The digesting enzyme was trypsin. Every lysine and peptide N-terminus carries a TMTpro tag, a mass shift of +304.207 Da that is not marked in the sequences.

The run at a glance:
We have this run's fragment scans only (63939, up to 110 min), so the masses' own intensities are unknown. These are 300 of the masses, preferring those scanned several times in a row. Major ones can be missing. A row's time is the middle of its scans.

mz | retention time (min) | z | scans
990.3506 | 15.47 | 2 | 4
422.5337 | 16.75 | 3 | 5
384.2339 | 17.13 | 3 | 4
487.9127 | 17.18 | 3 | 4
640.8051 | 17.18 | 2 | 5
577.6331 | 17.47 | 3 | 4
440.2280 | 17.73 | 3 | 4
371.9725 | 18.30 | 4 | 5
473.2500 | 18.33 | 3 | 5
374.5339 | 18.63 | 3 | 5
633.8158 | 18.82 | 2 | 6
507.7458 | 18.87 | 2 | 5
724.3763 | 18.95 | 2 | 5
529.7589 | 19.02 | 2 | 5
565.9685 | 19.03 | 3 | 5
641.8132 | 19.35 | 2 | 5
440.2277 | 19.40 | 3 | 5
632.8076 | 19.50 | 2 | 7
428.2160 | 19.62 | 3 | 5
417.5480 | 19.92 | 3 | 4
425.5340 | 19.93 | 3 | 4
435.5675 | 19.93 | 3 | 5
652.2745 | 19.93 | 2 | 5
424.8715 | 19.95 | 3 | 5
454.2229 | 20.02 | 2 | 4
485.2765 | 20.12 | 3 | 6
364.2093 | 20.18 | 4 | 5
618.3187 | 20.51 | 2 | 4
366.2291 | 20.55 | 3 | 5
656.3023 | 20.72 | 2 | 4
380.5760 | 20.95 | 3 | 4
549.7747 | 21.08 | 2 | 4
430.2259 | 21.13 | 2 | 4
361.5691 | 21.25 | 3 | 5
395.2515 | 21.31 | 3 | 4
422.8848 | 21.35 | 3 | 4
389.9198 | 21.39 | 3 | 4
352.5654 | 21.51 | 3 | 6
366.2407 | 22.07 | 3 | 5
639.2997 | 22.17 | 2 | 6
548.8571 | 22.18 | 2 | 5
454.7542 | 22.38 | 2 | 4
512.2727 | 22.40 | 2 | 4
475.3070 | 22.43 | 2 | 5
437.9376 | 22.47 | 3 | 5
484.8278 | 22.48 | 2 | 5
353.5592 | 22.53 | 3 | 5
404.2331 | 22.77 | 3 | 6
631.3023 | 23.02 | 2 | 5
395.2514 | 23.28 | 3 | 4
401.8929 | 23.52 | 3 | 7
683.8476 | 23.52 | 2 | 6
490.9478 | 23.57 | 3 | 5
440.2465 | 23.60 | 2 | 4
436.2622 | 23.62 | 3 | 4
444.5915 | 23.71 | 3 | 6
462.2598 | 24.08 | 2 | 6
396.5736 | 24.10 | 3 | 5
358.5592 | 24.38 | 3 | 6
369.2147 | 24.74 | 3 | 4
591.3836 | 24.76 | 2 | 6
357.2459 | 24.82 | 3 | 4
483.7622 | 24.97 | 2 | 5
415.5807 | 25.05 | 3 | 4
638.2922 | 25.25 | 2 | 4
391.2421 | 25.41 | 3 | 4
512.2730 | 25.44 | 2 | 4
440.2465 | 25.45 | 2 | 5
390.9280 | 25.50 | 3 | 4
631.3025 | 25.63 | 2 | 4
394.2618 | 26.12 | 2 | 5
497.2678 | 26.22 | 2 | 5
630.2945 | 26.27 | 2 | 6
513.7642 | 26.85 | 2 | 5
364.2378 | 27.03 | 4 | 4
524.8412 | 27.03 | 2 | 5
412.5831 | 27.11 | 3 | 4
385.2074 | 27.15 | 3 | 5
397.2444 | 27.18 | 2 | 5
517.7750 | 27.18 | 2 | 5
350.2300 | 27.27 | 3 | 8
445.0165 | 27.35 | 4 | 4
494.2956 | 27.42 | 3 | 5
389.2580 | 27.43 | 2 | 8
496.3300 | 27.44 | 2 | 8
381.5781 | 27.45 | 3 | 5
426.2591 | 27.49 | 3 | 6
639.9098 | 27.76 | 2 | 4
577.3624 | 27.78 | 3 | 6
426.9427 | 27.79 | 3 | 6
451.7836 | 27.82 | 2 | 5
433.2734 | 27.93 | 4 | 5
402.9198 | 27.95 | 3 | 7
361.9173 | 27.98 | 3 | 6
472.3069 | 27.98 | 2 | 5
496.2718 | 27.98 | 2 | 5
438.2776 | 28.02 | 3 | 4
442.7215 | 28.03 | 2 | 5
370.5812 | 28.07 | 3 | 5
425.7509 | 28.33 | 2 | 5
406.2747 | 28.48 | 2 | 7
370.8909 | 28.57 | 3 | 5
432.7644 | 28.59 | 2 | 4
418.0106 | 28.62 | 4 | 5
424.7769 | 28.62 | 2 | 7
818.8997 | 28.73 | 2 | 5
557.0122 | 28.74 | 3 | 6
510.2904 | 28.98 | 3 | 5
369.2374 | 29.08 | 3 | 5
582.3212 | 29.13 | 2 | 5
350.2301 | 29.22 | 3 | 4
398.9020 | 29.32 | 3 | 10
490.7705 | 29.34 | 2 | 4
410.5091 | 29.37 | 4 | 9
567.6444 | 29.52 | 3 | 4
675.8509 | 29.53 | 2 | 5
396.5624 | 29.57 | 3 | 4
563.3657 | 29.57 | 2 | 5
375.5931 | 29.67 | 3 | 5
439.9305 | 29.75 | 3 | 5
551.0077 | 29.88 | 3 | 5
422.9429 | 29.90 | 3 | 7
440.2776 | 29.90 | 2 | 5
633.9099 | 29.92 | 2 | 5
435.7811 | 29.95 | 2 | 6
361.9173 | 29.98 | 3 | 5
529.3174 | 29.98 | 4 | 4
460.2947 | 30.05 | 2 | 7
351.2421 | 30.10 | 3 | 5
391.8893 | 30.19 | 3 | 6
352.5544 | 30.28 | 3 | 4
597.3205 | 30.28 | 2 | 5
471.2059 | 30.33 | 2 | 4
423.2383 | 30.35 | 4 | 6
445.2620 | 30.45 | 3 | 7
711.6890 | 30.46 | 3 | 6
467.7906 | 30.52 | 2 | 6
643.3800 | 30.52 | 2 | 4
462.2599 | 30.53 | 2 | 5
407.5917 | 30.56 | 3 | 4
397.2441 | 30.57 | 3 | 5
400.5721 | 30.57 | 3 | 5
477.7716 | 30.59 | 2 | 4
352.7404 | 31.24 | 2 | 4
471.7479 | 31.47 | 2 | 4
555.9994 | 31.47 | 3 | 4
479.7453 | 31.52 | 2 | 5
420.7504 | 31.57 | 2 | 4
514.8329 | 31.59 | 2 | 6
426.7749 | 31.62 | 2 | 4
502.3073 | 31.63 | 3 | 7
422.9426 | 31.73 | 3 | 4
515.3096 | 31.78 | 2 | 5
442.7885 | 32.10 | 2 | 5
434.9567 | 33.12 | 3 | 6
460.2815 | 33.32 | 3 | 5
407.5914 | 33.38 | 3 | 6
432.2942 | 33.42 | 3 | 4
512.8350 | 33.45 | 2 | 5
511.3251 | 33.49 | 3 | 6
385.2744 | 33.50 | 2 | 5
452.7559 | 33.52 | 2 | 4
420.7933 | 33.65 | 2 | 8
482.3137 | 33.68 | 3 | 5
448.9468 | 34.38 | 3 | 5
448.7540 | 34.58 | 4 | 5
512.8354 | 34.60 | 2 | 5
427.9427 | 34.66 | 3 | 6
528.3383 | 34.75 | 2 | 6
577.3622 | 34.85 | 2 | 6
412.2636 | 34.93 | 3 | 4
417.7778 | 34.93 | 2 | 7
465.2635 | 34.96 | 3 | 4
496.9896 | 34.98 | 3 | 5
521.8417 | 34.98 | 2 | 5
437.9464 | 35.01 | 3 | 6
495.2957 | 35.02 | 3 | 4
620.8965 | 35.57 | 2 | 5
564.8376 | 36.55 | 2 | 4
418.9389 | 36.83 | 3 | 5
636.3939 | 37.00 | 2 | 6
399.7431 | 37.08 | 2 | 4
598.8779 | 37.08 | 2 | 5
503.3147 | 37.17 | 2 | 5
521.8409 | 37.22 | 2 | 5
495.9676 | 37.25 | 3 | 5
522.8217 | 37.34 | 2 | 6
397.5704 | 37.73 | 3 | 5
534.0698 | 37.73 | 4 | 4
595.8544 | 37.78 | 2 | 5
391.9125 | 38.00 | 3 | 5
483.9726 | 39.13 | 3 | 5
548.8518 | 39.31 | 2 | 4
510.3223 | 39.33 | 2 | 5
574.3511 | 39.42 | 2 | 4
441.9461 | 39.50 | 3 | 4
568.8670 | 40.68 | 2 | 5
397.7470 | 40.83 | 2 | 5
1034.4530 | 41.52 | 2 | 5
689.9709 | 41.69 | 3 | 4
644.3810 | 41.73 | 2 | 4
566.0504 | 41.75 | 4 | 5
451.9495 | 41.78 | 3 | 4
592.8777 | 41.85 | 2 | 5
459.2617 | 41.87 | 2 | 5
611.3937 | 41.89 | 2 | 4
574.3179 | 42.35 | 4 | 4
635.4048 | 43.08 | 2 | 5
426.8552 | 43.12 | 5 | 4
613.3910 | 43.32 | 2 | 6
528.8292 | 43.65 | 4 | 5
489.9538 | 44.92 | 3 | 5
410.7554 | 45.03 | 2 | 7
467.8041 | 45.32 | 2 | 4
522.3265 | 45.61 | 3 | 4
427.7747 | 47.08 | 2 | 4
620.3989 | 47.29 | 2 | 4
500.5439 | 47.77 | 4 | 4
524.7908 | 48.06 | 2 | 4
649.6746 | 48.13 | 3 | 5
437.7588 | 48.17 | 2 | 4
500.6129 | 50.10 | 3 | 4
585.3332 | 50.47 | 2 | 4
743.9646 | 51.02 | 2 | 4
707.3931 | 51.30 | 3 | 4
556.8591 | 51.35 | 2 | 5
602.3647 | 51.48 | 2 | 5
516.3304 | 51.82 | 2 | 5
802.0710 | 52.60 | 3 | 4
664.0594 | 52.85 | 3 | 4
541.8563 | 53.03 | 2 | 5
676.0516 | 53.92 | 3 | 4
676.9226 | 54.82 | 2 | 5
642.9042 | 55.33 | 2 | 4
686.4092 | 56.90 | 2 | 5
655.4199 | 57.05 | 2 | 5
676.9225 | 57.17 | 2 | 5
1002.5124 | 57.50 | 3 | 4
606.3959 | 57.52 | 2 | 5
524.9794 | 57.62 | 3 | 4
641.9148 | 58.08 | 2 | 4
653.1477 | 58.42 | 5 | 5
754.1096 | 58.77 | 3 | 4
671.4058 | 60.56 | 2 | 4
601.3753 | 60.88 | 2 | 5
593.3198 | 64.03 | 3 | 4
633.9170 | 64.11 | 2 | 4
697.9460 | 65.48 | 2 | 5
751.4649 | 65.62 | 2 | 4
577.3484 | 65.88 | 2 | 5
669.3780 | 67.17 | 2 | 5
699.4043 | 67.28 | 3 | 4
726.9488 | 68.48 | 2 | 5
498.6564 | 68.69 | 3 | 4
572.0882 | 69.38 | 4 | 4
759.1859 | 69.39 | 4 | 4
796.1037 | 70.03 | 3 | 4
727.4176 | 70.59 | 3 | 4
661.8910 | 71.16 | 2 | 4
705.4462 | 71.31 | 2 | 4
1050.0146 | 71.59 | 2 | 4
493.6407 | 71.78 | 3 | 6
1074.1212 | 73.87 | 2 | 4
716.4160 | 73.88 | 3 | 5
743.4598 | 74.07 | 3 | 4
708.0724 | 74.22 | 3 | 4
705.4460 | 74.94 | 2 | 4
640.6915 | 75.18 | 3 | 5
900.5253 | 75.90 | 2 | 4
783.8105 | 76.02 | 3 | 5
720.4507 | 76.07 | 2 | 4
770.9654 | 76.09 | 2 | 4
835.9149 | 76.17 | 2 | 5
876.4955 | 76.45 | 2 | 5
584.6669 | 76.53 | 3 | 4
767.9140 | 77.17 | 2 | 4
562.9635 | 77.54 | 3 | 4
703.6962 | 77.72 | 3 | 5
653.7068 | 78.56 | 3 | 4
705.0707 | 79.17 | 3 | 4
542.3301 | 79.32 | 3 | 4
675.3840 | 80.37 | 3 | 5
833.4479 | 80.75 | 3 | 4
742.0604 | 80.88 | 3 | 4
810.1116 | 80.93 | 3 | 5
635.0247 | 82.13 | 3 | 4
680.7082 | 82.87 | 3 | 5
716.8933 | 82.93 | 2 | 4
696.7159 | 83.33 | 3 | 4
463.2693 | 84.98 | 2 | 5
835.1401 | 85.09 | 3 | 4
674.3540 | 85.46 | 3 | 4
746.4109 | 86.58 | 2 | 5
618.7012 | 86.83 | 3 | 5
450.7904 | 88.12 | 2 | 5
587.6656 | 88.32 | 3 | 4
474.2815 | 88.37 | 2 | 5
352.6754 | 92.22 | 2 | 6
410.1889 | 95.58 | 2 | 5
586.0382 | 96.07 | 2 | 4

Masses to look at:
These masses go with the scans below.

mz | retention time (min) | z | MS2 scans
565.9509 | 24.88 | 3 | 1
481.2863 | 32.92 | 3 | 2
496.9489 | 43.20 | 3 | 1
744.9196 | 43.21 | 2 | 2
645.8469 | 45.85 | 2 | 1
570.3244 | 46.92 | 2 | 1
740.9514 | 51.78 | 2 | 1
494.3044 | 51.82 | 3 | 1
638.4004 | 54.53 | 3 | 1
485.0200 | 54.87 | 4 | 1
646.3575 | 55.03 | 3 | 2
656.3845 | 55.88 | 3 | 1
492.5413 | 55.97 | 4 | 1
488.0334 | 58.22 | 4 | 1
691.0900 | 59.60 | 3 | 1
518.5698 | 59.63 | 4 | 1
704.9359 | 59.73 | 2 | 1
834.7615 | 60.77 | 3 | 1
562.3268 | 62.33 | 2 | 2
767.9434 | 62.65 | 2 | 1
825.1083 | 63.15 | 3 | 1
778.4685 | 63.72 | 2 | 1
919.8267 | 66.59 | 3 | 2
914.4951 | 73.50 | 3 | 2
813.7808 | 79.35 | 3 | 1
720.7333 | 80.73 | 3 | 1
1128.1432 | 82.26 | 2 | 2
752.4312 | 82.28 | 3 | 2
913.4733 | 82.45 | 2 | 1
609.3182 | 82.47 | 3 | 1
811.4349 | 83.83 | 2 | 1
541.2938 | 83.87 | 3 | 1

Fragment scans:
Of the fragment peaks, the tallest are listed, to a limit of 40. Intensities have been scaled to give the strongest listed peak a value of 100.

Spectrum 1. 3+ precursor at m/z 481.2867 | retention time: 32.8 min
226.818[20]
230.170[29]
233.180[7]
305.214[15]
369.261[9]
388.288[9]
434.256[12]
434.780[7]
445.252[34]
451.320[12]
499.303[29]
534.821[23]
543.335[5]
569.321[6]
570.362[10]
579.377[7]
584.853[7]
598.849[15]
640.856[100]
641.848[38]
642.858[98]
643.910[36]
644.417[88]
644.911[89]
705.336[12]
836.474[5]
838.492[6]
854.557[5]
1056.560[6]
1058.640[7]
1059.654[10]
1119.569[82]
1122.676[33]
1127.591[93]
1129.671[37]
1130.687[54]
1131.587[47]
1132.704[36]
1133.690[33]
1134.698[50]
Fragment annotation: [(445.252, "y4"), (705.336, "y6 +ME"), (369.261, "b1²⁺ +K"), (434.780, "b2²⁺ +M"), (499.303, "b3²⁺ +E"), (534.821, "b4²⁺ +A"), (598.849, "b5²⁺ +Q"), (305.214, "tag ion")]
Possible sequences: {"KMEAQAR": "90%"}

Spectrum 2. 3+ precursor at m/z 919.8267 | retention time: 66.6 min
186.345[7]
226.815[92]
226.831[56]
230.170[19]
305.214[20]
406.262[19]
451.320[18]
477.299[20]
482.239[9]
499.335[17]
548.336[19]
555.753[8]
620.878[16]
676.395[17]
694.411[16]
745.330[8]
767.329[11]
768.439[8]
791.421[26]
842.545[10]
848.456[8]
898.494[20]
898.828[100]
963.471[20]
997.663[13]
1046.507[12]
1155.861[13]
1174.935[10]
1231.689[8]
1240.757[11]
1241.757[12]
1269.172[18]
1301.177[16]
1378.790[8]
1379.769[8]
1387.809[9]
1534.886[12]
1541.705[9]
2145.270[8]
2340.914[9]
Fragment annotation: [(451.320, "y1 +K"), (997.663, "y3 +NK"), (499.335, "y3²⁺"), (1240.757, "y6 +GAD"), (620.878, "y6²⁺"), (1387.809, "y7 +F"), (694.411, "y7²⁺"), (1534.886, "y8 +F"), (406.262, "b1 +T"), (477.299, "b2 +A"), (548.336, "b3 +A"), (676.395, "b4 +Q"), (791.421, "b5 +D"), (963.471, "b7 +GD"), (1046.507, "b8-CH4SO"), (898.494, "precursor-CH4SO³⁺"), (305.214, "tag ion"), (1241.757, "y6 M+1")]
Possible sequences: {"TAAQDGDM(+15.99)IFFGADNKK": "99%"}

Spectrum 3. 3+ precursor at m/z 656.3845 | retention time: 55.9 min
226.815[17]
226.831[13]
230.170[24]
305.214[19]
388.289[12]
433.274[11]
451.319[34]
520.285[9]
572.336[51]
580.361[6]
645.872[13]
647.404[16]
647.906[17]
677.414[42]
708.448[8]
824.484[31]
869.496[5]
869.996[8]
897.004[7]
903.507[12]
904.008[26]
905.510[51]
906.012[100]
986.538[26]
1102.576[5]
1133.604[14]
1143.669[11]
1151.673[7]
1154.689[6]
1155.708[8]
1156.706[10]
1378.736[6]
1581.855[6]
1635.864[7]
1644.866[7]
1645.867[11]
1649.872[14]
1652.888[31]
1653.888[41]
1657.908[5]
Fragment annotation: [(451.319, "y1 +K"), (580.361, "y2 +E"), (677.414, "y3 +P"), (824.484, "y4 +F"), (1102.576, "y6 +YD"), (433.274, "b1 +Q"), (1143.669, "b4 +KYD"), (572.336, "b4²⁺"), (645.872, "b5²⁺ +F"), (305.214, "tag ion")]
Possible sequences: {"QKYDFPEK": "99%"}

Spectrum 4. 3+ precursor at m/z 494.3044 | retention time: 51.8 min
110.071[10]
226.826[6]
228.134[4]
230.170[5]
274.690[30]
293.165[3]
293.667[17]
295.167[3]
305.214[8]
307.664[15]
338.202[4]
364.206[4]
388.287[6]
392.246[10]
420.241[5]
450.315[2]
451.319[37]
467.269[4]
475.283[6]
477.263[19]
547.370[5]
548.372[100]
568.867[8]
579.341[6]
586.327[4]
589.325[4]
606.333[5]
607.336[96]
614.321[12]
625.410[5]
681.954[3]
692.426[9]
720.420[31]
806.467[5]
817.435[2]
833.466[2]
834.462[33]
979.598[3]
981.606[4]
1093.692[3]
Fragment annotation: [(451.319, "y1 +K"), (548.372, "y2 +P"), (274.690, "y2²⁺"), (392.246, "b1 +S"), (607.336, "b3 +TN"), (720.420, "b4 +I"), (834.462, "b5 +N"), (475.283, "b2-H2O"), (589.325, "b3-H2O"), (817.435, "b5-NH3"), (579.341, "a3"), (692.426, "a4"), (806.467, "a5"), (228.134, "internal NI"), (305.214, "tag ion")]
Possible sequences: {"STNINVPK": "99%"}

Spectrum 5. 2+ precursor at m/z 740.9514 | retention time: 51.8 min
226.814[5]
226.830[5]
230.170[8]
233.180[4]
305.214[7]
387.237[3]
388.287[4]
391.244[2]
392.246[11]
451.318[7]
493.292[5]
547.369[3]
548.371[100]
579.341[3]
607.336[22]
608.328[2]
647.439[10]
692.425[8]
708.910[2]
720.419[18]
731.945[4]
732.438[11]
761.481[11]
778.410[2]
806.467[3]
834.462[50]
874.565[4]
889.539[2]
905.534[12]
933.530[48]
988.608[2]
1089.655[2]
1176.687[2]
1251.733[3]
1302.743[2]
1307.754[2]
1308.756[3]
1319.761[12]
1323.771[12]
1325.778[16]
The same neutral mass as scan 4, in a different charge state and at about the same time. Recurring here: scan 4's b1, b3, b4, b5, y1 and y2.
Fragment annotation: [(451.318, "y1 +K"), (548.371, "y2 +P"), (647.439, "y3 +V"), (761.481, "y4 +N"), (874.565, "y5 +I"), (988.608, "y6 +N"), (1089.655, "y7 +T"), (392.246, "b1 +S"), (493.292, "b2 +T"), (607.336, "b3 +N"), (720.419, "b4 +I"), (834.462, "b5 +N"), (933.530, "b6 +V"), (579.341, "a3"), (692.425, "a4"), (806.467, "a5"), (905.534, "a6"), (731.945, "precursor-H2O²⁺"), (732.438, "precursor-NH3²⁺"), (305.214, "tag ion")]
Possible sequences: {"STNINVPK": "99%"}

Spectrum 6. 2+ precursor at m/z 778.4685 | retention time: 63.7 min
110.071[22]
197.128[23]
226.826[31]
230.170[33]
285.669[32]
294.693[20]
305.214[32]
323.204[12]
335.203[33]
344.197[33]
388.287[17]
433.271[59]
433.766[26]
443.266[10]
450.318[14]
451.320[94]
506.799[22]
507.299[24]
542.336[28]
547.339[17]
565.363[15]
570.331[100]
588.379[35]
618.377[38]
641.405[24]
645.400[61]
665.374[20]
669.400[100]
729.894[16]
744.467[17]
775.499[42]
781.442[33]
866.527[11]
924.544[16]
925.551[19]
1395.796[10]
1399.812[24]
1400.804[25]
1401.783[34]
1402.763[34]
Fragment annotation: no assignments
Possible sequences: not identified

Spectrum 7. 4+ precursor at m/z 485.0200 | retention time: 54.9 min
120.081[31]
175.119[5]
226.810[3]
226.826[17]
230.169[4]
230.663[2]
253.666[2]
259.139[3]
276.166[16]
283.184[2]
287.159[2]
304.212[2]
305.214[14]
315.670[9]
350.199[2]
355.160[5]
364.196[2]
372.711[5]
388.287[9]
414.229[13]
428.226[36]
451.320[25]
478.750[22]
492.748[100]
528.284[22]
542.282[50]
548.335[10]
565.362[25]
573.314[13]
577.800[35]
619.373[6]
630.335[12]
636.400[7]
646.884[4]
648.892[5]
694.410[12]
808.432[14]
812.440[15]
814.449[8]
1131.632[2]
Fragment annotation: [(451.320, "y1 +K"), (565.362, "y2 +N"), (283.184, "y2²⁺"), (636.400, "y3 +A"), (573.314, "b2 +MH"), (287.159, "b2²⁺"), (630.335, "b3 +G"), (315.670, "b3²⁺"), (364.196, "b4²⁺ +P"), (428.226, "b5²⁺ +Q"), (492.748, "b6²⁺ +E"), (542.282, "b7²⁺ +V"), (577.800, "b8²⁺ +A"), (548.335, "y2-NH3"), (619.373, "y3-NH3"), (355.160, "internal PQE"), (120.081, "Imm-F"), (305.214, "tag ion")]
Possible sequences: {"MHGPQEVAFANK": "99%"}

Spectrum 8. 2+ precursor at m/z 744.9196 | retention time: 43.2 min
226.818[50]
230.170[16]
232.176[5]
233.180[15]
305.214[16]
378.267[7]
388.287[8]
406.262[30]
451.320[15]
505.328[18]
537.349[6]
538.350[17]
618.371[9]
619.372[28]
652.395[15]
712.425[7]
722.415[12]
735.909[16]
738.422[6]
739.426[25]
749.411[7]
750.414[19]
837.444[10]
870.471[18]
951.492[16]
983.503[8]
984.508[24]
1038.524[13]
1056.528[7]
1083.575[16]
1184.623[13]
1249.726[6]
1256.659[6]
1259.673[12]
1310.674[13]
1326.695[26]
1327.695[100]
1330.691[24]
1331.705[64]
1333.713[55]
Fragment annotation: [(451.320, "y1 +K"), (538.350, "y2 +S"), (652.395, "y3 +N"), (739.426, "y4 +S"), (870.471, "y5 +M"), (984.508, "y6 +N"), (1083.575, "y7 +V"), (406.262, "b1 +T"), (505.328, "b2 +V"), (619.372, "b3 +N"), (750.414, "b4 +M"), (837.444, "b5 +S"), (951.492, "b6 +N"), (1038.524, "b7 +S"), (378.267, "a1"), (722.415, "a4"), (735.909, "precursor-H2O²⁺"), (305.214, "tag ion")]
Possible sequences: {"TVNMSNSK": "99%"}

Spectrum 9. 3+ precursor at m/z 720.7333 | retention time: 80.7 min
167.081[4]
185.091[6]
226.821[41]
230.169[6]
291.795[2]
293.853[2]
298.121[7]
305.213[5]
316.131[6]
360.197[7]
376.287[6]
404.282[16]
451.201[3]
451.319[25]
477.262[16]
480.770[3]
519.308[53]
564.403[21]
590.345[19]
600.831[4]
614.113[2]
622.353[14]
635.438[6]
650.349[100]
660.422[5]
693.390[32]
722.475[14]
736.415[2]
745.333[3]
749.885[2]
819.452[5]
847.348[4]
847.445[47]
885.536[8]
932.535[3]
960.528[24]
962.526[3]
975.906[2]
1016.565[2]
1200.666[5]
Fragment annotation: [(451.319, "y1 +K"), (564.403, "y2 +L"), (635.438, "y3 +A"), (722.475, "y4 +S"), (885.536, "y5 +Y"), (1016.565, "y6 +M"), (1200.666, "y8 +PS"), (600.831, "y8²⁺"), (477.262, "b2 +GD"), (590.345, "b3 +I"), (847.445, "b5 +EQ"), (960.528, "b6 +I"), (819.452, "a5"), (932.535, "a6"), (298.121, "internal PSM-H2O"), (316.131, "internal PSM"), (305.213, "tag ion")]
Possible sequences: {"GDIEQIPSMYSALK": "99%"}

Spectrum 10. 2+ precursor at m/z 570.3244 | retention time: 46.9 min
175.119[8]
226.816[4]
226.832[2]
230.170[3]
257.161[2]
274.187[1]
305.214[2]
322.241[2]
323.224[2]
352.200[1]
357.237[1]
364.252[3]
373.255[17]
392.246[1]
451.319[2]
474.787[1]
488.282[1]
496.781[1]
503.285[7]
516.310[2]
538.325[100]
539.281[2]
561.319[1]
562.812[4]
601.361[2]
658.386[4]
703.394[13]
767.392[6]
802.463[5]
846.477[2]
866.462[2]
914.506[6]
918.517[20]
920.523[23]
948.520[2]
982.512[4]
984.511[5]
Fragment annotation: [(175.119, "y1 +R"), (274.187, "y2 +V"), (373.255, "y3 +V"), (488.282, "y4 +D"), (601.361, "y5 +L"), (392.246, "b1 +S"), (539.281, "b2 +M(+15.99)"), (767.392, "b4 +LD"), (866.462, "b5 +V"), (257.161, "y2-NH3"), (703.394, "b4-CH4SO"), (802.463, "b5-CH4SO"), (364.252, "a1"), (538.325, "precursor-CH4SO²⁺"), (561.319, "precursor-H2O²⁺"), (305.214, "tag ion")]
Possible sequences: {"SM(+15.99)LDVVR": "99%"}

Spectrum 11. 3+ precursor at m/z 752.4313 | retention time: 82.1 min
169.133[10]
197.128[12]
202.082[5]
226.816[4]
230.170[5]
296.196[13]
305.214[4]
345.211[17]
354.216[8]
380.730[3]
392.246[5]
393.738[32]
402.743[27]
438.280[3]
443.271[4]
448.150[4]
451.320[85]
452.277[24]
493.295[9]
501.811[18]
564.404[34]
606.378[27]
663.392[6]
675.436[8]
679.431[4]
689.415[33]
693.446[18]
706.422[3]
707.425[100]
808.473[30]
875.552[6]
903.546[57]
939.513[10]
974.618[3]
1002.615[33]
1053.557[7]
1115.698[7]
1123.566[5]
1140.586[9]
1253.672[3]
Fragment annotation: [(451.320, "y1 +K"), (564.404, "y2 +I"), (693.446, "y3 +E"), (808.473, "y4 +D"), (939.513, "y5 +M"), (1053.557, "y6 +N"), (1140.586, "y7 +S"), (1253.672, "y8 +I"), (392.246, "b1 +S"), (493.295, "b2 +T"), (606.378, "b3 +L"), (707.425, "b4 +T"), (903.546, "b6 +PV"), (1002.615, "b7 +V"), (1115.698, "b8 +I"), (675.436, "y3-H2O"), (1123.566, "y7-NH3"), (689.415, "b4-H2O"), (679.431, "a4"), (875.552, "a6"), (974.618, "a7"), (169.133, "internal PV-CO"), (197.128, "internal PV"), (202.082, "internal SN"), (296.196, "internal PVV"), (448.150, "internal SNMD"), (305.214, "tag ion")]
Possible sequences: {"STLTPVVISNMDEIK": "99%"}

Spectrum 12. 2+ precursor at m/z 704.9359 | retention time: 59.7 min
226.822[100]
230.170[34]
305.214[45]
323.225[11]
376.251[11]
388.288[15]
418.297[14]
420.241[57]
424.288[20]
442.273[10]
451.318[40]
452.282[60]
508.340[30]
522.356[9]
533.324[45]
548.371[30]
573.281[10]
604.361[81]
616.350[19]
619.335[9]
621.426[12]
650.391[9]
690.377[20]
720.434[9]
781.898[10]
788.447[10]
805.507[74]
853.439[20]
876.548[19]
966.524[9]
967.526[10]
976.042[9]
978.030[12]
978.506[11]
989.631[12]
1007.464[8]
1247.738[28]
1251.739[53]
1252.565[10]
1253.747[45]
Fragment annotation: [(451.318, "y1 +K"), (508.340, "y2 +G"), (621.426, "y3 +L"), (805.507, "y5 +PS"), (876.548, "y6 +A"), (989.631, "y7 +I"), (420.241, "b1 +D"), (533.324, "b2 +I"), (604.361, "b3 +A"), (788.447, "b5 +PS"), (305.214, "tag ion")]
Possible sequences: {"DIAPSLGK": "99%"}

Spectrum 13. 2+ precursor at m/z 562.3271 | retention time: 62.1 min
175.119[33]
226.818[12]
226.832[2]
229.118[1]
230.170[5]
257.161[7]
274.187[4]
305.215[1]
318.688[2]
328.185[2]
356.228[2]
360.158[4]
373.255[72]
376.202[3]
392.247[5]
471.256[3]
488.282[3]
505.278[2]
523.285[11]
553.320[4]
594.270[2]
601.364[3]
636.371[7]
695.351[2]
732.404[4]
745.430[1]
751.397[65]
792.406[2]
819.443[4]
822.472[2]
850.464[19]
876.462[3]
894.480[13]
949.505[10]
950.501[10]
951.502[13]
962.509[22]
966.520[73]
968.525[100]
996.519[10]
Against scan 10, this peptide measures about 15.99 Da lighter. Recurring here: that scan's b1, y1, y2, y3, y4 and y5. Moved by the same mass: that scan's b2 to 523.285, b4 to 751.397, b5 to 850.464.
Fragment annotation: [(175.119, "y1 +R"), (274.187, "y2 +V"), (373.255, "y3 +V"), (488.282, "y4 +D"), (601.364, "y5 +L"), (732.404, "y6 +M"), (392.247, "b1 +S"), (523.285, "b2 +M"), (636.371, "b3 +L"), (751.397, "b4 +D"), (850.464, "b5 +V"), (257.161, "y2-NH3"), (356.228, "y3-NH3"), (471.256, "y4-NH3"), (505.278, "b2-H2O"), (822.472, "a5"), (553.320, "precursor-H2O²⁺"), (229.118, "internal LD"), (328.185, "internal LDV"), (360.158, "internal MLD"), (305.215, "tag ion")]
Possible sequences: {"SMLDVVR": "99%"}

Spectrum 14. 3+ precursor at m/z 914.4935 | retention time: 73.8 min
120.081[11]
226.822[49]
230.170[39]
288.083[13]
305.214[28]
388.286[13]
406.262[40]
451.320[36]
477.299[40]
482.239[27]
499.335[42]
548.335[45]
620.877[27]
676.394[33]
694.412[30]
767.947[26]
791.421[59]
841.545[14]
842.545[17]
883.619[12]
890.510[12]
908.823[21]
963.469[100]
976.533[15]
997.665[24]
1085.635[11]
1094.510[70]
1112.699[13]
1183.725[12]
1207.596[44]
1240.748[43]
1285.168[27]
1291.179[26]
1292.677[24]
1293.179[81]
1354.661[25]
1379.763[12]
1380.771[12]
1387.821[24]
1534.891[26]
Compared with scan 2, the neutral mass is about 16.00 Da lighter. The peaks in common include that scan's y1, y3, y3²⁺, y6, y6²⁺, y7, y7²⁺ and y8.
Fragment annotation: [(451.320, "y1 +K"), (883.619, "y2 +K"), (997.665, "y3 +N"), (499.335, "y3²⁺"), (1112.699, "y4 +D"), (1183.725, "y5 +A"), (1240.748, "y6 +G"), (620.877, "y6²⁺"), (1387.821, "y7 +F"), (694.412, "y7²⁺"), (1534.891, "y8 +F"), (767.947, "y8²⁺"), (406.262, "b1 +T"), (477.299, "b2 +A"), (548.335, "b3 +A"), (676.394, "b4 +Q"), (791.421, "b5 +D"), (963.469, "b7 +GD"), (1094.510, "b8 +M"), (1207.596, "b9 +I"), (1354.661, "b10 +F"), (908.823, "precursor-NH3³⁺"), (288.083, "internal DGD"), (120.081, "Imm-F"), (305.214, "tag ion")]
Possible sequences: {"TAAQDGDMIFFGADNKK": "99%"}

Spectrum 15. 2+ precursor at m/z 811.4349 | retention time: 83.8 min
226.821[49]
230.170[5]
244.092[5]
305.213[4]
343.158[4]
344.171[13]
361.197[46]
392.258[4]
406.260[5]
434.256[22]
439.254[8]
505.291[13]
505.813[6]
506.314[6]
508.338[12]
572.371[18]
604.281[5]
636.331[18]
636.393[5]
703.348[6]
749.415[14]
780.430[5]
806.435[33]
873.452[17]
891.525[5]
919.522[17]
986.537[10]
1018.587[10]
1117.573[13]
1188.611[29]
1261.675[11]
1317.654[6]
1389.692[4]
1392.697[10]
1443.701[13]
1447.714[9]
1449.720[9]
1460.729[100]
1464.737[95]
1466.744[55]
Fragment annotation: [(361.197, "y2 +WR"), (604.281, "y4 +NE"), (703.348, "y5 +V"), (873.452, "y7 +GI"), (986.537, "y8 +L"), (1117.573, "y9 +M"), (1188.611, "y10 +A"), (434.256, "b1 +E"), (505.291, "b2 +A"), (636.331, "b3 +M"), (749.415, "b4 +L"), (806.435, "b5 +G"), (919.522, "b6 +I"), (1018.587, "b7 +V"), (1261.675, "b9 +NE"), (344.171, "y2-NH3"), (406.260, "a1"), (891.525, "a6"), (343.158, "internal VNE"), (305.213, "tag ion")]
Possible sequences: {"EAMLGIVNEWR": "99%"}

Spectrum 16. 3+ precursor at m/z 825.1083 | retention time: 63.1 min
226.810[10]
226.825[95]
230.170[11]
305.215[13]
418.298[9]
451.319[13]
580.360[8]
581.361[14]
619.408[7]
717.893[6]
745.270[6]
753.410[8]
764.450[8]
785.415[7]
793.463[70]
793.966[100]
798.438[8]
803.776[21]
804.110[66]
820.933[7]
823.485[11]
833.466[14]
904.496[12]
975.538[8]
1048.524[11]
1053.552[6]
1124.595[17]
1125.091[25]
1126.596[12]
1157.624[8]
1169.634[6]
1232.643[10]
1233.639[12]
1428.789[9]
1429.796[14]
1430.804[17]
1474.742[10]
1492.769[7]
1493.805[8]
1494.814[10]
Fragment annotation: [(833.466, "y6"), (904.496, "y7 +A"), (975.538, "y8 +A"), (1232.643, "y10 +EQ"), (1474.742, "y12 +NQ"), (785.415, "b8²⁺"), (820.933, "b9²⁺ +A"), (803.776, "precursor-CH4SO³⁺"), (305.215, "tag ion"), (1233.639, "y10 M+1")]
Possible sequences: {"M(+15.99)KDNQEQAAPIVYWR": "90%"}

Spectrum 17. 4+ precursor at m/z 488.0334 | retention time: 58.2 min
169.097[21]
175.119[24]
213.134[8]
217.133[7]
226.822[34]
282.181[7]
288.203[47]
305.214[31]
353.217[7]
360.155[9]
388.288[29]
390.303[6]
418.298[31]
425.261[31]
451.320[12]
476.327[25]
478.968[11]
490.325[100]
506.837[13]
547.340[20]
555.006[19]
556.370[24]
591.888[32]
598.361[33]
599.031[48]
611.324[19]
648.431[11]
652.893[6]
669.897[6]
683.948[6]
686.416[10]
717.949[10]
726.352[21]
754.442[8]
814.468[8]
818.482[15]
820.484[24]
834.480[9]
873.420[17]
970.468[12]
Fragment annotation: [(175.119, "y1 +R"), (288.203, "y2 +L"), (425.261, "y3 +H"), (213.134, "y3²⁺"), (611.324, "y5 +AD"), (726.352, "y6 +D"), (873.420, "y7 +F"), (970.468, "y8 +P"), (418.298, "b1 +L"), (547.340, "b2 +E"), (490.325, "b3²⁺ +K"), (669.897, "b6²⁺ +PFD"), (390.303, "a1"), (360.155, "internal PFD"), (305.214, "tag ion")]
Possible sequences: {"LEKPFDADHLR": "99%"}

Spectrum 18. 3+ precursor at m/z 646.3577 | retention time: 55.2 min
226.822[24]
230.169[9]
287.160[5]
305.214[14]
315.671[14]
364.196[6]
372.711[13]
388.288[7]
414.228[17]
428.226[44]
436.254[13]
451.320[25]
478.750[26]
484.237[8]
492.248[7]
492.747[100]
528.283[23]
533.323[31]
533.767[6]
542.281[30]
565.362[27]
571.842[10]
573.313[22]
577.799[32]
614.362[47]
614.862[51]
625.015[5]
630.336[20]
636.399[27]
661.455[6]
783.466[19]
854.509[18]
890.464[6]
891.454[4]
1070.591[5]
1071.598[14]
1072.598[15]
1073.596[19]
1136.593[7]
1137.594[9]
The same neutral mass as scan 7, at another charge and at about the same time. The peaks in common include that scan's b4²⁺, b5²⁺, b6²⁺, b7²⁺, b8²⁺, y1, y2 and y3.
Fragment annotation: [(451.320, "y1 +K"), (565.362, "y2 +N"), (636.399, "y3 +A"), (783.466, "y4 +F"), (854.509, "y5 +A"), (436.254, "b1 +M"), (573.313, "b2 +H"), (287.160, "b2²⁺"), (630.336, "b3 +G"), (315.671, "b3²⁺"), (364.196, "b4²⁺ +P"), (428.226, "b5²⁺ +Q"), (492.747, "b6²⁺ +E"), (542.281, "b7²⁺ +V"), (577.799, "b8²⁺ +A"), (484.237, "b6-NH3²⁺"), (533.767, "b7-NH3²⁺"), (305.214, "tag ion")]
Possible sequences: {"MHGPQEVAFANK": "99%"}

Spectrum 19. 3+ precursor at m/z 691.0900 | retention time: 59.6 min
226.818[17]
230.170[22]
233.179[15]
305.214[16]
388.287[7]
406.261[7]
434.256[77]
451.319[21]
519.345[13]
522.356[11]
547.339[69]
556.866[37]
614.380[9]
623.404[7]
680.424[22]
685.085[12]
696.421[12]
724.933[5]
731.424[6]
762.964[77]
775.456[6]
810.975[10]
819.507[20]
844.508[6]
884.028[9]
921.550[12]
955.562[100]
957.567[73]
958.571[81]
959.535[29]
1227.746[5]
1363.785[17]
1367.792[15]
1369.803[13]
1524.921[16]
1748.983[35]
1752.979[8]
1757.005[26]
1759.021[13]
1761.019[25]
Fragment annotation: [(451.319, "y1 +K"), (522.356, "y2 +A"), (623.404, "y3 +T"), (680.424, "y4 +G"), (556.866, "y5²⁺ +K"), (1227.746, "y6 +D"), (614.380, "y6²⁺"), (1524.921, "y9 +PSL"), (762.964, "y9²⁺"), (819.507, "y10²⁺ +I"), (434.256, "b1 +E"), (547.339, "b2 +I"), (731.424, "b4 +PS"), (844.508, "b5 +L"), (959.535, "b6 +D"), (696.421, "b7²⁺ +K"), (724.933, "b8²⁺ +G"), (775.456, "b9²⁺ +T"), (810.975, "b10²⁺ +A"), (406.261, "a1"), (519.345, "a2"), (685.085, "precursor-H2O³⁺"), (305.214, "tag ion")]
Possible sequences: {"EIPSLDKGTAK": "99%"}

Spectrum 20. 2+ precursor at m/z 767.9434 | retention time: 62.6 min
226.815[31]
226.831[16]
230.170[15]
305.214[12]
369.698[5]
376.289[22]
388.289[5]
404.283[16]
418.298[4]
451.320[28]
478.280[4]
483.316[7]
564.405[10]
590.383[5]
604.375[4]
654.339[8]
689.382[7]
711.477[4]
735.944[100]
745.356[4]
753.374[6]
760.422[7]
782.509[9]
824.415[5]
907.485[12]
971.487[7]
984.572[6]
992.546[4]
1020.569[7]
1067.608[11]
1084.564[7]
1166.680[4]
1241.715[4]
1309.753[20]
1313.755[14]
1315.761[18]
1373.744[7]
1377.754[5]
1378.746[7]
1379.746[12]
Fragment annotation: [(451.320, "y1 +K"), (564.405, "y2 +I"), (711.477, "y3 +F"), (782.509, "y4 +A"), (984.572, "y6 +SD"), (404.283, "b1 +V"), (753.374, "b4 +M(+15.99)SD"), (824.415, "b5 +A"), (971.487, "b6 +F"), (1084.564, "b7 +I"), (1067.608, "y7-CH4SO"), (689.382, "b4-CH4SO"), (760.422, "b5-CH4SO"), (907.485, "b6-CH4SO"), (1020.569, "b7-CH4SO"), (376.289, "a1"), (735.944, "precursor-CH4SO²⁺"), (305.214, "tag ion")]
Possible sequences: {"VM(+15.99)SDAFIK": "99%"}

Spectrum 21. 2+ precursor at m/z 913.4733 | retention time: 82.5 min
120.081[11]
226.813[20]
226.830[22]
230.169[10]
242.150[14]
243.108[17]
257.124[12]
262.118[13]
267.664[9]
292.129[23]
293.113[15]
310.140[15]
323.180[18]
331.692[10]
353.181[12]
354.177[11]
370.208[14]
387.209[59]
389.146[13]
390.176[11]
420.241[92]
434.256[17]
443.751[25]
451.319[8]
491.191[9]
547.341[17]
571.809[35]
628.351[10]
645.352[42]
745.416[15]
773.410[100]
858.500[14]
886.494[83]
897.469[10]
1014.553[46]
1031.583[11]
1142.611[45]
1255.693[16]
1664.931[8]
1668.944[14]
Fragment annotation: [(310.140, "y2 +QY"), (420.241, "b1 +D"), (645.352, "b3 +PQ"), (773.410, "b4 +Q"), (886.494, "b5 +I"), (1014.553, "b6 +Q"), (1142.611, "b7 +Q"), (1255.693, "b8 +I"), (292.129, "y2-H2O"), (293.113, "y2-NH3"), (745.416, "a4"), (858.500, "a5"), (242.150, "internal QI"), (243.108, "internal NQ"), (257.124, "internal QQ"), (262.118, "internal FN"), (354.177, "internal PQQ"), (370.208, "internal QQI"), (390.176, "internal FNQ"), (120.081, "Imm-F")]
Possible sequences: {"DPQQIQQIFNQY": "99%"}

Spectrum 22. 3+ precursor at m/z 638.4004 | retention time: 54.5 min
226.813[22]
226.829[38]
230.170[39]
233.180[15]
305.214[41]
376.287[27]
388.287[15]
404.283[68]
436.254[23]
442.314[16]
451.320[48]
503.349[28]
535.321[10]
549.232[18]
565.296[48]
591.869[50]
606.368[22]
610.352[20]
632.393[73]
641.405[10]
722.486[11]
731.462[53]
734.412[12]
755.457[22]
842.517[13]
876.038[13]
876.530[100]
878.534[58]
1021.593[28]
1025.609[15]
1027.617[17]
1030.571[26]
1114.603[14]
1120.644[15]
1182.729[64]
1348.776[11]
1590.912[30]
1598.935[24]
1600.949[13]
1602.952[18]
Fragment annotation: [(451.320, "y1 +K"), (442.314, "y2²⁺ +K"), (1182.729, "y5 +PSD"), (591.869, "y5²⁺"), (641.405, "y6²⁺ +V"), (755.457, "y8²⁺ +VE"), (404.283, "b1 +V"), (503.349, "b2 +V"), (632.393, "b3 +E"), (731.462, "b4 +V"), (1030.571, "b7 +PSD"), (376.287, "a1"), (305.214, "tag ion")]
Possible sequences: {"VVEVPSDKK": "99%"}

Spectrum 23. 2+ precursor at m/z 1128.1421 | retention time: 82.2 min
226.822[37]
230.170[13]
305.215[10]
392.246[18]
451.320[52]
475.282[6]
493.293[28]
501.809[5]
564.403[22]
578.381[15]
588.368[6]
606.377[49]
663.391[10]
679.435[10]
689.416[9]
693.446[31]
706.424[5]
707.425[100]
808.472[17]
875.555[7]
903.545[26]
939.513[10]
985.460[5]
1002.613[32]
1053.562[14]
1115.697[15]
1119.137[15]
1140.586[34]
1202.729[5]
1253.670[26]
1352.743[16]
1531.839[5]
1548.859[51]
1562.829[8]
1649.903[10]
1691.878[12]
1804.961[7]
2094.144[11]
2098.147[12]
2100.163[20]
The same neutral mass as scan 11, at another charge and at about the same time. Recurring here: that scan's y1, y2, y3, y4, y5, y6, y7 and y8.
Fragment annotation: [(451.320, "y1 +K"), (564.403, "y2 +I"), (693.446, "y3 +E"), (808.472, "y4 +D"), (939.513, "y5 +M"), (1053.562, "y6 +N"), (1140.586, "y7 +S"), (1253.670, "y8 +I"), (1352.743, "y9 +V"), (1548.859, "y11 +PV"), (1649.903, "y12 +T"), (392.246, "b1 +S"), (493.293, "b2 +T"), (606.377, "b3 +L"), (707.425, "b4 +T"), (903.545, "b6 +PV"), (1002.613, "b7 +V"), (1115.697, "b8 +I"), (1202.729, "b9 +S"), (1562.829, "b12 +NMD"), (1691.878, "b13 +E"), (1804.961, "b14 +I"), (1531.839, "y11-NH3"), (475.282, "b2-H2O"), (588.368, "b3-H2O"), (689.416, "b4-H2O"), (578.381, "a3"), (875.555, "a6"), (1119.137, "precursor-H2O²⁺"), (305.215, "tag ion")]
Possible sequences: {"STLTPVVISNMDEIK": "99%"}

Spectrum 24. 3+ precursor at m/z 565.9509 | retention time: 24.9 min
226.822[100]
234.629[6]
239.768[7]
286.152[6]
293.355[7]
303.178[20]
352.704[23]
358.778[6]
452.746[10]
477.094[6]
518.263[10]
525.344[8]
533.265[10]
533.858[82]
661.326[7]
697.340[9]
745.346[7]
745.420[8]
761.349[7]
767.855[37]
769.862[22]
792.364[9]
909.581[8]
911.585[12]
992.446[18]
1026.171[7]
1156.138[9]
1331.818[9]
Fragment annotation: [(303.178, "y2 +QR"), (533.265, "y4 +TE"), (661.326, "y5 +Q"), (792.364, "y6 +M"), (992.446, "y8 +AE"), (352.704, "b3²⁺ +RQD"), (452.746, "b5²⁺ +AE"), (518.263, "b6²⁺ +M"), (697.340, "b9²⁺ +QTE"), (286.152, "y2-NH3")]
Possible sequences: {"RQDAEMQTEQR": "99%"}

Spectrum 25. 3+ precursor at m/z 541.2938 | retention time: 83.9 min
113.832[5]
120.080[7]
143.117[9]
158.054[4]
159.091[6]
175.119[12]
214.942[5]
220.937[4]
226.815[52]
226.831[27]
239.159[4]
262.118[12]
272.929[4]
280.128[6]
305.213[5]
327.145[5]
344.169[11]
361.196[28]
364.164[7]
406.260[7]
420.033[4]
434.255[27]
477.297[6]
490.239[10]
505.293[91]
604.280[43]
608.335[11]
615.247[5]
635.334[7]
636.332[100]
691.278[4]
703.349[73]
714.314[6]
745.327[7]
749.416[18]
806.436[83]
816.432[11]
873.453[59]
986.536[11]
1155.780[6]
Same neutral mass as scan 15, in a different charge state and at about the same time. Shared peaks include scan 15's b3, b4, b5, y2, y4, y5, y7 and y8.
Fragment annotation: [(175.119, "y1 +R"), (361.196, "y2 +W"), (490.239, "y3 +E"), (604.280, "y4 +N"), (703.349, "y5 +V"), (816.432, "y6 +I"), (873.453, "y7 +G"), (986.536, "y8 +L"), (434.255, "b1 +E"), (505.293, "b2 +A"), (636.332, "b3 +M"), (749.416, "b4 +L"), (806.436, "b5 +G"), (344.169, "y2-NH3"), (406.260, "a1"), (477.297, "a2"), (608.335, "a3"), (159.091, "Imm-W"), (305.213, "tag ion")]
Possible sequences: {"EAMLGIVNEWR": "99%"}

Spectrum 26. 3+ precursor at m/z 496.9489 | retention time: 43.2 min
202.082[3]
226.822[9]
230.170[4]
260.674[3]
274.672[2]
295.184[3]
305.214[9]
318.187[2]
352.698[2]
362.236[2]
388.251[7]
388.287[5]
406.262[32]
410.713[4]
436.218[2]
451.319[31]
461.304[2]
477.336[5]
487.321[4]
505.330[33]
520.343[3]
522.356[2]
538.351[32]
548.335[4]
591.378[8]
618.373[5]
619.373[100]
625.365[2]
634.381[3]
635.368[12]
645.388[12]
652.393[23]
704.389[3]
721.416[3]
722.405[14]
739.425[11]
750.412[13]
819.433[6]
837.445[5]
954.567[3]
Same neutral mass as scan 8, at another charge and at about the same time. The peaks in common include scan 8's b2, b3, b4, b5, y1, y2, y3 and y4.
Fragment annotation: [(451.319, "y1 +K"), (538.351, "y2 +S"), (652.393, "y3 +N"), (739.425, "y4 +S"), (406.262, "b1 +T"), (505.330, "b2 +V"), (619.373, "b3 +N"), (750.412, "b4 +M"), (837.445, "b5 +S"), (520.343, "y2-H2O"), (260.674, "y2-H2O²⁺"), (634.381, "y3-H2O"), (635.368, "y3-NH3"), (318.187, "y3-NH3²⁺"), (721.416, "y4-H2O"), (722.405, "y4-NH3"), (487.321, "b2-H2O"), (819.433, "b5-H2O"), (477.336, "a2"), (591.378, "a3"), (202.082, "internal SN"), (305.214, "tag ion")]
Possible sequences: {"TVNMSNSK": "99%"}

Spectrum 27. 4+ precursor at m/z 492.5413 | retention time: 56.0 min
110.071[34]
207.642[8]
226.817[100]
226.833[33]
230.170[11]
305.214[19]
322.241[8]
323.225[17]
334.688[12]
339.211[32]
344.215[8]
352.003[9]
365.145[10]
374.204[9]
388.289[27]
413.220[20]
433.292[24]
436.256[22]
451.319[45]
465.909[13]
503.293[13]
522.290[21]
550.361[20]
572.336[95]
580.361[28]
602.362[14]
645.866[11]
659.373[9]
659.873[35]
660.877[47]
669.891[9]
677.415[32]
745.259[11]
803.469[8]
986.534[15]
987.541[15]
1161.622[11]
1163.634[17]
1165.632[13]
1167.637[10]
The same neutral mass as scan 3, at another charge and at about the same time. Recurring here: that scan's b4²⁺, b5²⁺, y1, y2 and y3.
Fragment annotation: [(451.319, "y1 +K"), (580.361, "y2 +E"), (677.415, "y3 +P"), (339.211, "y3²⁺"), (433.292, "b2²⁺ +QK"), (572.336, "b4²⁺ +YD"), (645.866, "b5²⁺ +F"), (305.214, "tag ion")]
Possible sequences: {"QKYDFPEK": "98%"}

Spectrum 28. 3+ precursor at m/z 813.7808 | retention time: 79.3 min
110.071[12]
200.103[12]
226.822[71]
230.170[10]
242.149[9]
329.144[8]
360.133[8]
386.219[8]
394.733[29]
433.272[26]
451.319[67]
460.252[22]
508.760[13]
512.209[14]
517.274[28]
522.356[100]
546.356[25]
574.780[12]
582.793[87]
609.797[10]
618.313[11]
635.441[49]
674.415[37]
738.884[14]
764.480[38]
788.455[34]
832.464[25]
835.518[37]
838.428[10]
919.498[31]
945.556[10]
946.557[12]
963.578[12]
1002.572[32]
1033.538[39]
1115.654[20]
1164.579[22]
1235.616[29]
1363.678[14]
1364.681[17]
Fragment annotation: [(451.319, "y1 +K"), (522.356, "y2 +A"), (635.441, "y3 +I"), (764.480, "y4 +E"), (835.518, "y5 +A"), (963.578, "y6 +Q"), (433.272, "b1 +Q"), (546.356, "b2 +L"), (674.415, "b3 +Q"), (788.455, "b4 +N"), (919.498, "b5 +M"), (1033.538, "b6 +N"), (1164.579, "b7 +M"), (1235.616, "b8 +A"), (1363.678, "b9 +Q"), (946.557, "y6-NH3"), (200.103, "internal AQ"), (242.149, "internal LQ"), (329.144, "internal QAE"), (360.133, "internal NMN"), (1364.681, "b9 M+1")]
Possible sequences: {"QLQNMNMAQLQAEIAK": "99%"}

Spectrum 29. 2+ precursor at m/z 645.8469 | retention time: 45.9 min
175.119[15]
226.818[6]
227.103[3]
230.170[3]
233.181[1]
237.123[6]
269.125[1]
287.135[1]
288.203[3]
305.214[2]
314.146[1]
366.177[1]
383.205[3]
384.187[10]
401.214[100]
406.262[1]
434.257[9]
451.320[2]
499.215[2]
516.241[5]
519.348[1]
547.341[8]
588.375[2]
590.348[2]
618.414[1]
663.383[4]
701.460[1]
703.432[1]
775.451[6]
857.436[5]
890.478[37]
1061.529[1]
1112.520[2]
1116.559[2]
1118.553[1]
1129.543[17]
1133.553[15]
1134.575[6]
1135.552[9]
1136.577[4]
Fragment annotation: [(175.119, "y1 +R"), (401.214, "y3 +PE"), (516.241, "y4 +D"), (857.436, "y7 +LVE"), (434.257, "b1 +E"), (547.341, "b2 +L"), (775.451, "b4 +VE"), (890.478, "b5 +D"), (287.135, "y2-NH3"), (383.205, "y3-H2O"), (384.187, "y3-NH3"), (499.215, "y4-NH3"), (406.262, "a1"), (519.348, "a2"), (618.414, "a3"), (227.103, "internal PE"), (305.214, "tag ion")]
Possible sequences: {"ELVEDPER": "99%"}

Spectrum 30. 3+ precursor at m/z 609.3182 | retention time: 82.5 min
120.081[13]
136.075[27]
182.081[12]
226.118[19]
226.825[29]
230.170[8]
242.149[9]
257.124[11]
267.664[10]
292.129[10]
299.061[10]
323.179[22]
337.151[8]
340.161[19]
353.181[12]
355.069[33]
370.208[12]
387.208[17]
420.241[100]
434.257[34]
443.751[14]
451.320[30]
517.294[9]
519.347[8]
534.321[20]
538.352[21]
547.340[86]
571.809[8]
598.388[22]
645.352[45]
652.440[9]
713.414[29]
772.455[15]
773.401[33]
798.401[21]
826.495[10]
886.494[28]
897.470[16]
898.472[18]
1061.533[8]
Same neutral mass as scan 21, at another charge and at about the same time. The peaks in common include scan 21's b1, b3 and b5.
Fragment annotation: [(182.081, "y1 +Y"), (420.241, "b1 +D"), (517.294, "b2 +P"), (645.352, "b3 +Q"), (886.494, "b5 +QI"), (292.129, "y2-H2O"), (370.208, "internal QQI"), (120.081, "Imm-F"), (136.075, "Imm-Y")]
Possible sequences: {"DPQQIQQIFNQY": "99%"}

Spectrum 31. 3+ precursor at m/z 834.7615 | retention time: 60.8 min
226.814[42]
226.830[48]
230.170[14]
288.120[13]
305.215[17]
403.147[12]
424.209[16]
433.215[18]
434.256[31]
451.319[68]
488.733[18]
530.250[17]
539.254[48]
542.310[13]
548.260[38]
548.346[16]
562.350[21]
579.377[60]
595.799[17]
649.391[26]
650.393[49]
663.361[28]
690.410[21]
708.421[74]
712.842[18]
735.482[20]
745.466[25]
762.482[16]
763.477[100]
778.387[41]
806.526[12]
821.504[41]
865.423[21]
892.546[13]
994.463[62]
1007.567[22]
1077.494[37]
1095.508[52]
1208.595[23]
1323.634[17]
Fragment annotation: [(451.319, "y1 +K"), (579.377, "y2 +Q"), (708.421, "y3 +E"), (821.504, "y4 +L"), (892.546, "y5 +A"), (1007.567, "y6 +D"), (434.256, "b1 +E"), (663.361, "b3 +TQ"), (778.387, "b4 +D"), (865.423, "b5 +S"), (994.463, "b6 +E"), (1095.508, "b7 +T"), (1208.595, "b8 +L"), (562.350, "y2-NH3"), (690.410, "y3-H2O"), (1077.494, "b7-H2O"), (288.120, "internal DTA"), (403.147, "internal DTAD"), (305.215, "tag ion")]
Possible sequences: {"ETQDSETLDTADALEQK": "99%"}

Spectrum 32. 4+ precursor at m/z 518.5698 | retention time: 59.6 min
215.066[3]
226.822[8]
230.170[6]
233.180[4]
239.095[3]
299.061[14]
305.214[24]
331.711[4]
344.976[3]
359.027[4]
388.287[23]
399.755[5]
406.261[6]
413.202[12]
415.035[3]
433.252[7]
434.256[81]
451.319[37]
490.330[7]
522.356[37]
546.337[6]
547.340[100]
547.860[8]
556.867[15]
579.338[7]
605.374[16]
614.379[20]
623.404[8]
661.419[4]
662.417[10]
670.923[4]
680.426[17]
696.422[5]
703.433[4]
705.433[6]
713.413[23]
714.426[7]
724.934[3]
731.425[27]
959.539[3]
The same neutral mass as scan 19, at another charge and at about the same time. Shared peaks include scan 19's b7²⁺, b8²⁺, y1, y2, y3, y4, y5²⁺ and y6²⁺.
Fragment annotation: [(451.319, "y1 +K"), (522.356, "y2 +A"), (623.404, "y3 +T"), (680.426, "y4 +G"), (556.867, "y5²⁺ +K"), (614.379, "y6²⁺ +D"), (670.923, "y7²⁺ +L"), (434.256, "b1 +E"), (547.340, "b2 +I"), (731.425, "b4 +PS"), (959.539, "b6 +LD"), (696.422, "b7²⁺ +K"), (724.934, "b8²⁺ +G"), (662.417, "y4-H2O"), (331.711, "y4-H2O²⁺"), (547.860, "y5-H2O²⁺"), (605.374, "y6-H2O²⁺"), (705.433, "y8-H2O²⁺"), (713.413, "b4-H2O"), (406.261, "a1"), (703.433, "a4"), (413.202, "internal PSLD"), (490.330, "internal KG"), (661.419, "internal LDK"), (305.214, "tag ion")]
Possible sequences: {"EIPSLDKGTAK": "99%"}

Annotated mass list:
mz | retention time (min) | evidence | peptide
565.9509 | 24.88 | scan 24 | RQDAEMQTEQR
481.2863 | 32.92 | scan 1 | KMEAQAR
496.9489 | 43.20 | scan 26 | TVNMSNSK
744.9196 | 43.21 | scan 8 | TVNMSNSK
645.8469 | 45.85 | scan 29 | ELVEDPER
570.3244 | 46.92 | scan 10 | SM(+15.99)LDVVR
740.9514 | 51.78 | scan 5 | STNINVPK
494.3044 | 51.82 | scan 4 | STNINVPK
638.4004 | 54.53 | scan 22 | VVEVPSDKK
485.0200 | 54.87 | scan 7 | MHGPQEVAFANK
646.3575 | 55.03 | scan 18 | MHGPQEVAFANK
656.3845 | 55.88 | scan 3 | QKYDFPEK
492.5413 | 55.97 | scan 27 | QKYDFPEK
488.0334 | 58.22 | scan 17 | LEKPFDADHLR
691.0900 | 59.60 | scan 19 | EIPSLDKGTAK
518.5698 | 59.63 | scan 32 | EIPSLDKGTAK
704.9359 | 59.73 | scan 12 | DIAPSLGK
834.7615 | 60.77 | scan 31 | ETQDSETLDTADALEQK
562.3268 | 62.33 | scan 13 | SMLDVVR
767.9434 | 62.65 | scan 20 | VM(+15.99)SDAFIK
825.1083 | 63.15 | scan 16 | M(+15.99)KDNQEQAAPIVYWR
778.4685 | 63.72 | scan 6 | unknown
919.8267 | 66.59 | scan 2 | TAAQDGDM(+15.99)IFFGADNKK
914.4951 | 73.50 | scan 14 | TAAQDGDMIFFGADNKK
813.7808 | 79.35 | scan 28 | QLQNMNMAQLQAEIAK
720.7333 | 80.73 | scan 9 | GDIEQIPSMYSALK
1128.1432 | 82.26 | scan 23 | STLTPVVISNMDEIK
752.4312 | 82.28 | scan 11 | STLTPVVISNMDEIK
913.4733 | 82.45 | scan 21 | DPQQIQQIFNQY
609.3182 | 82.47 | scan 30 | DPQQIQQIFNQY
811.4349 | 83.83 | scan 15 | EAMLGIVNEWR
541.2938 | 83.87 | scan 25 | EAMLGIVNEWR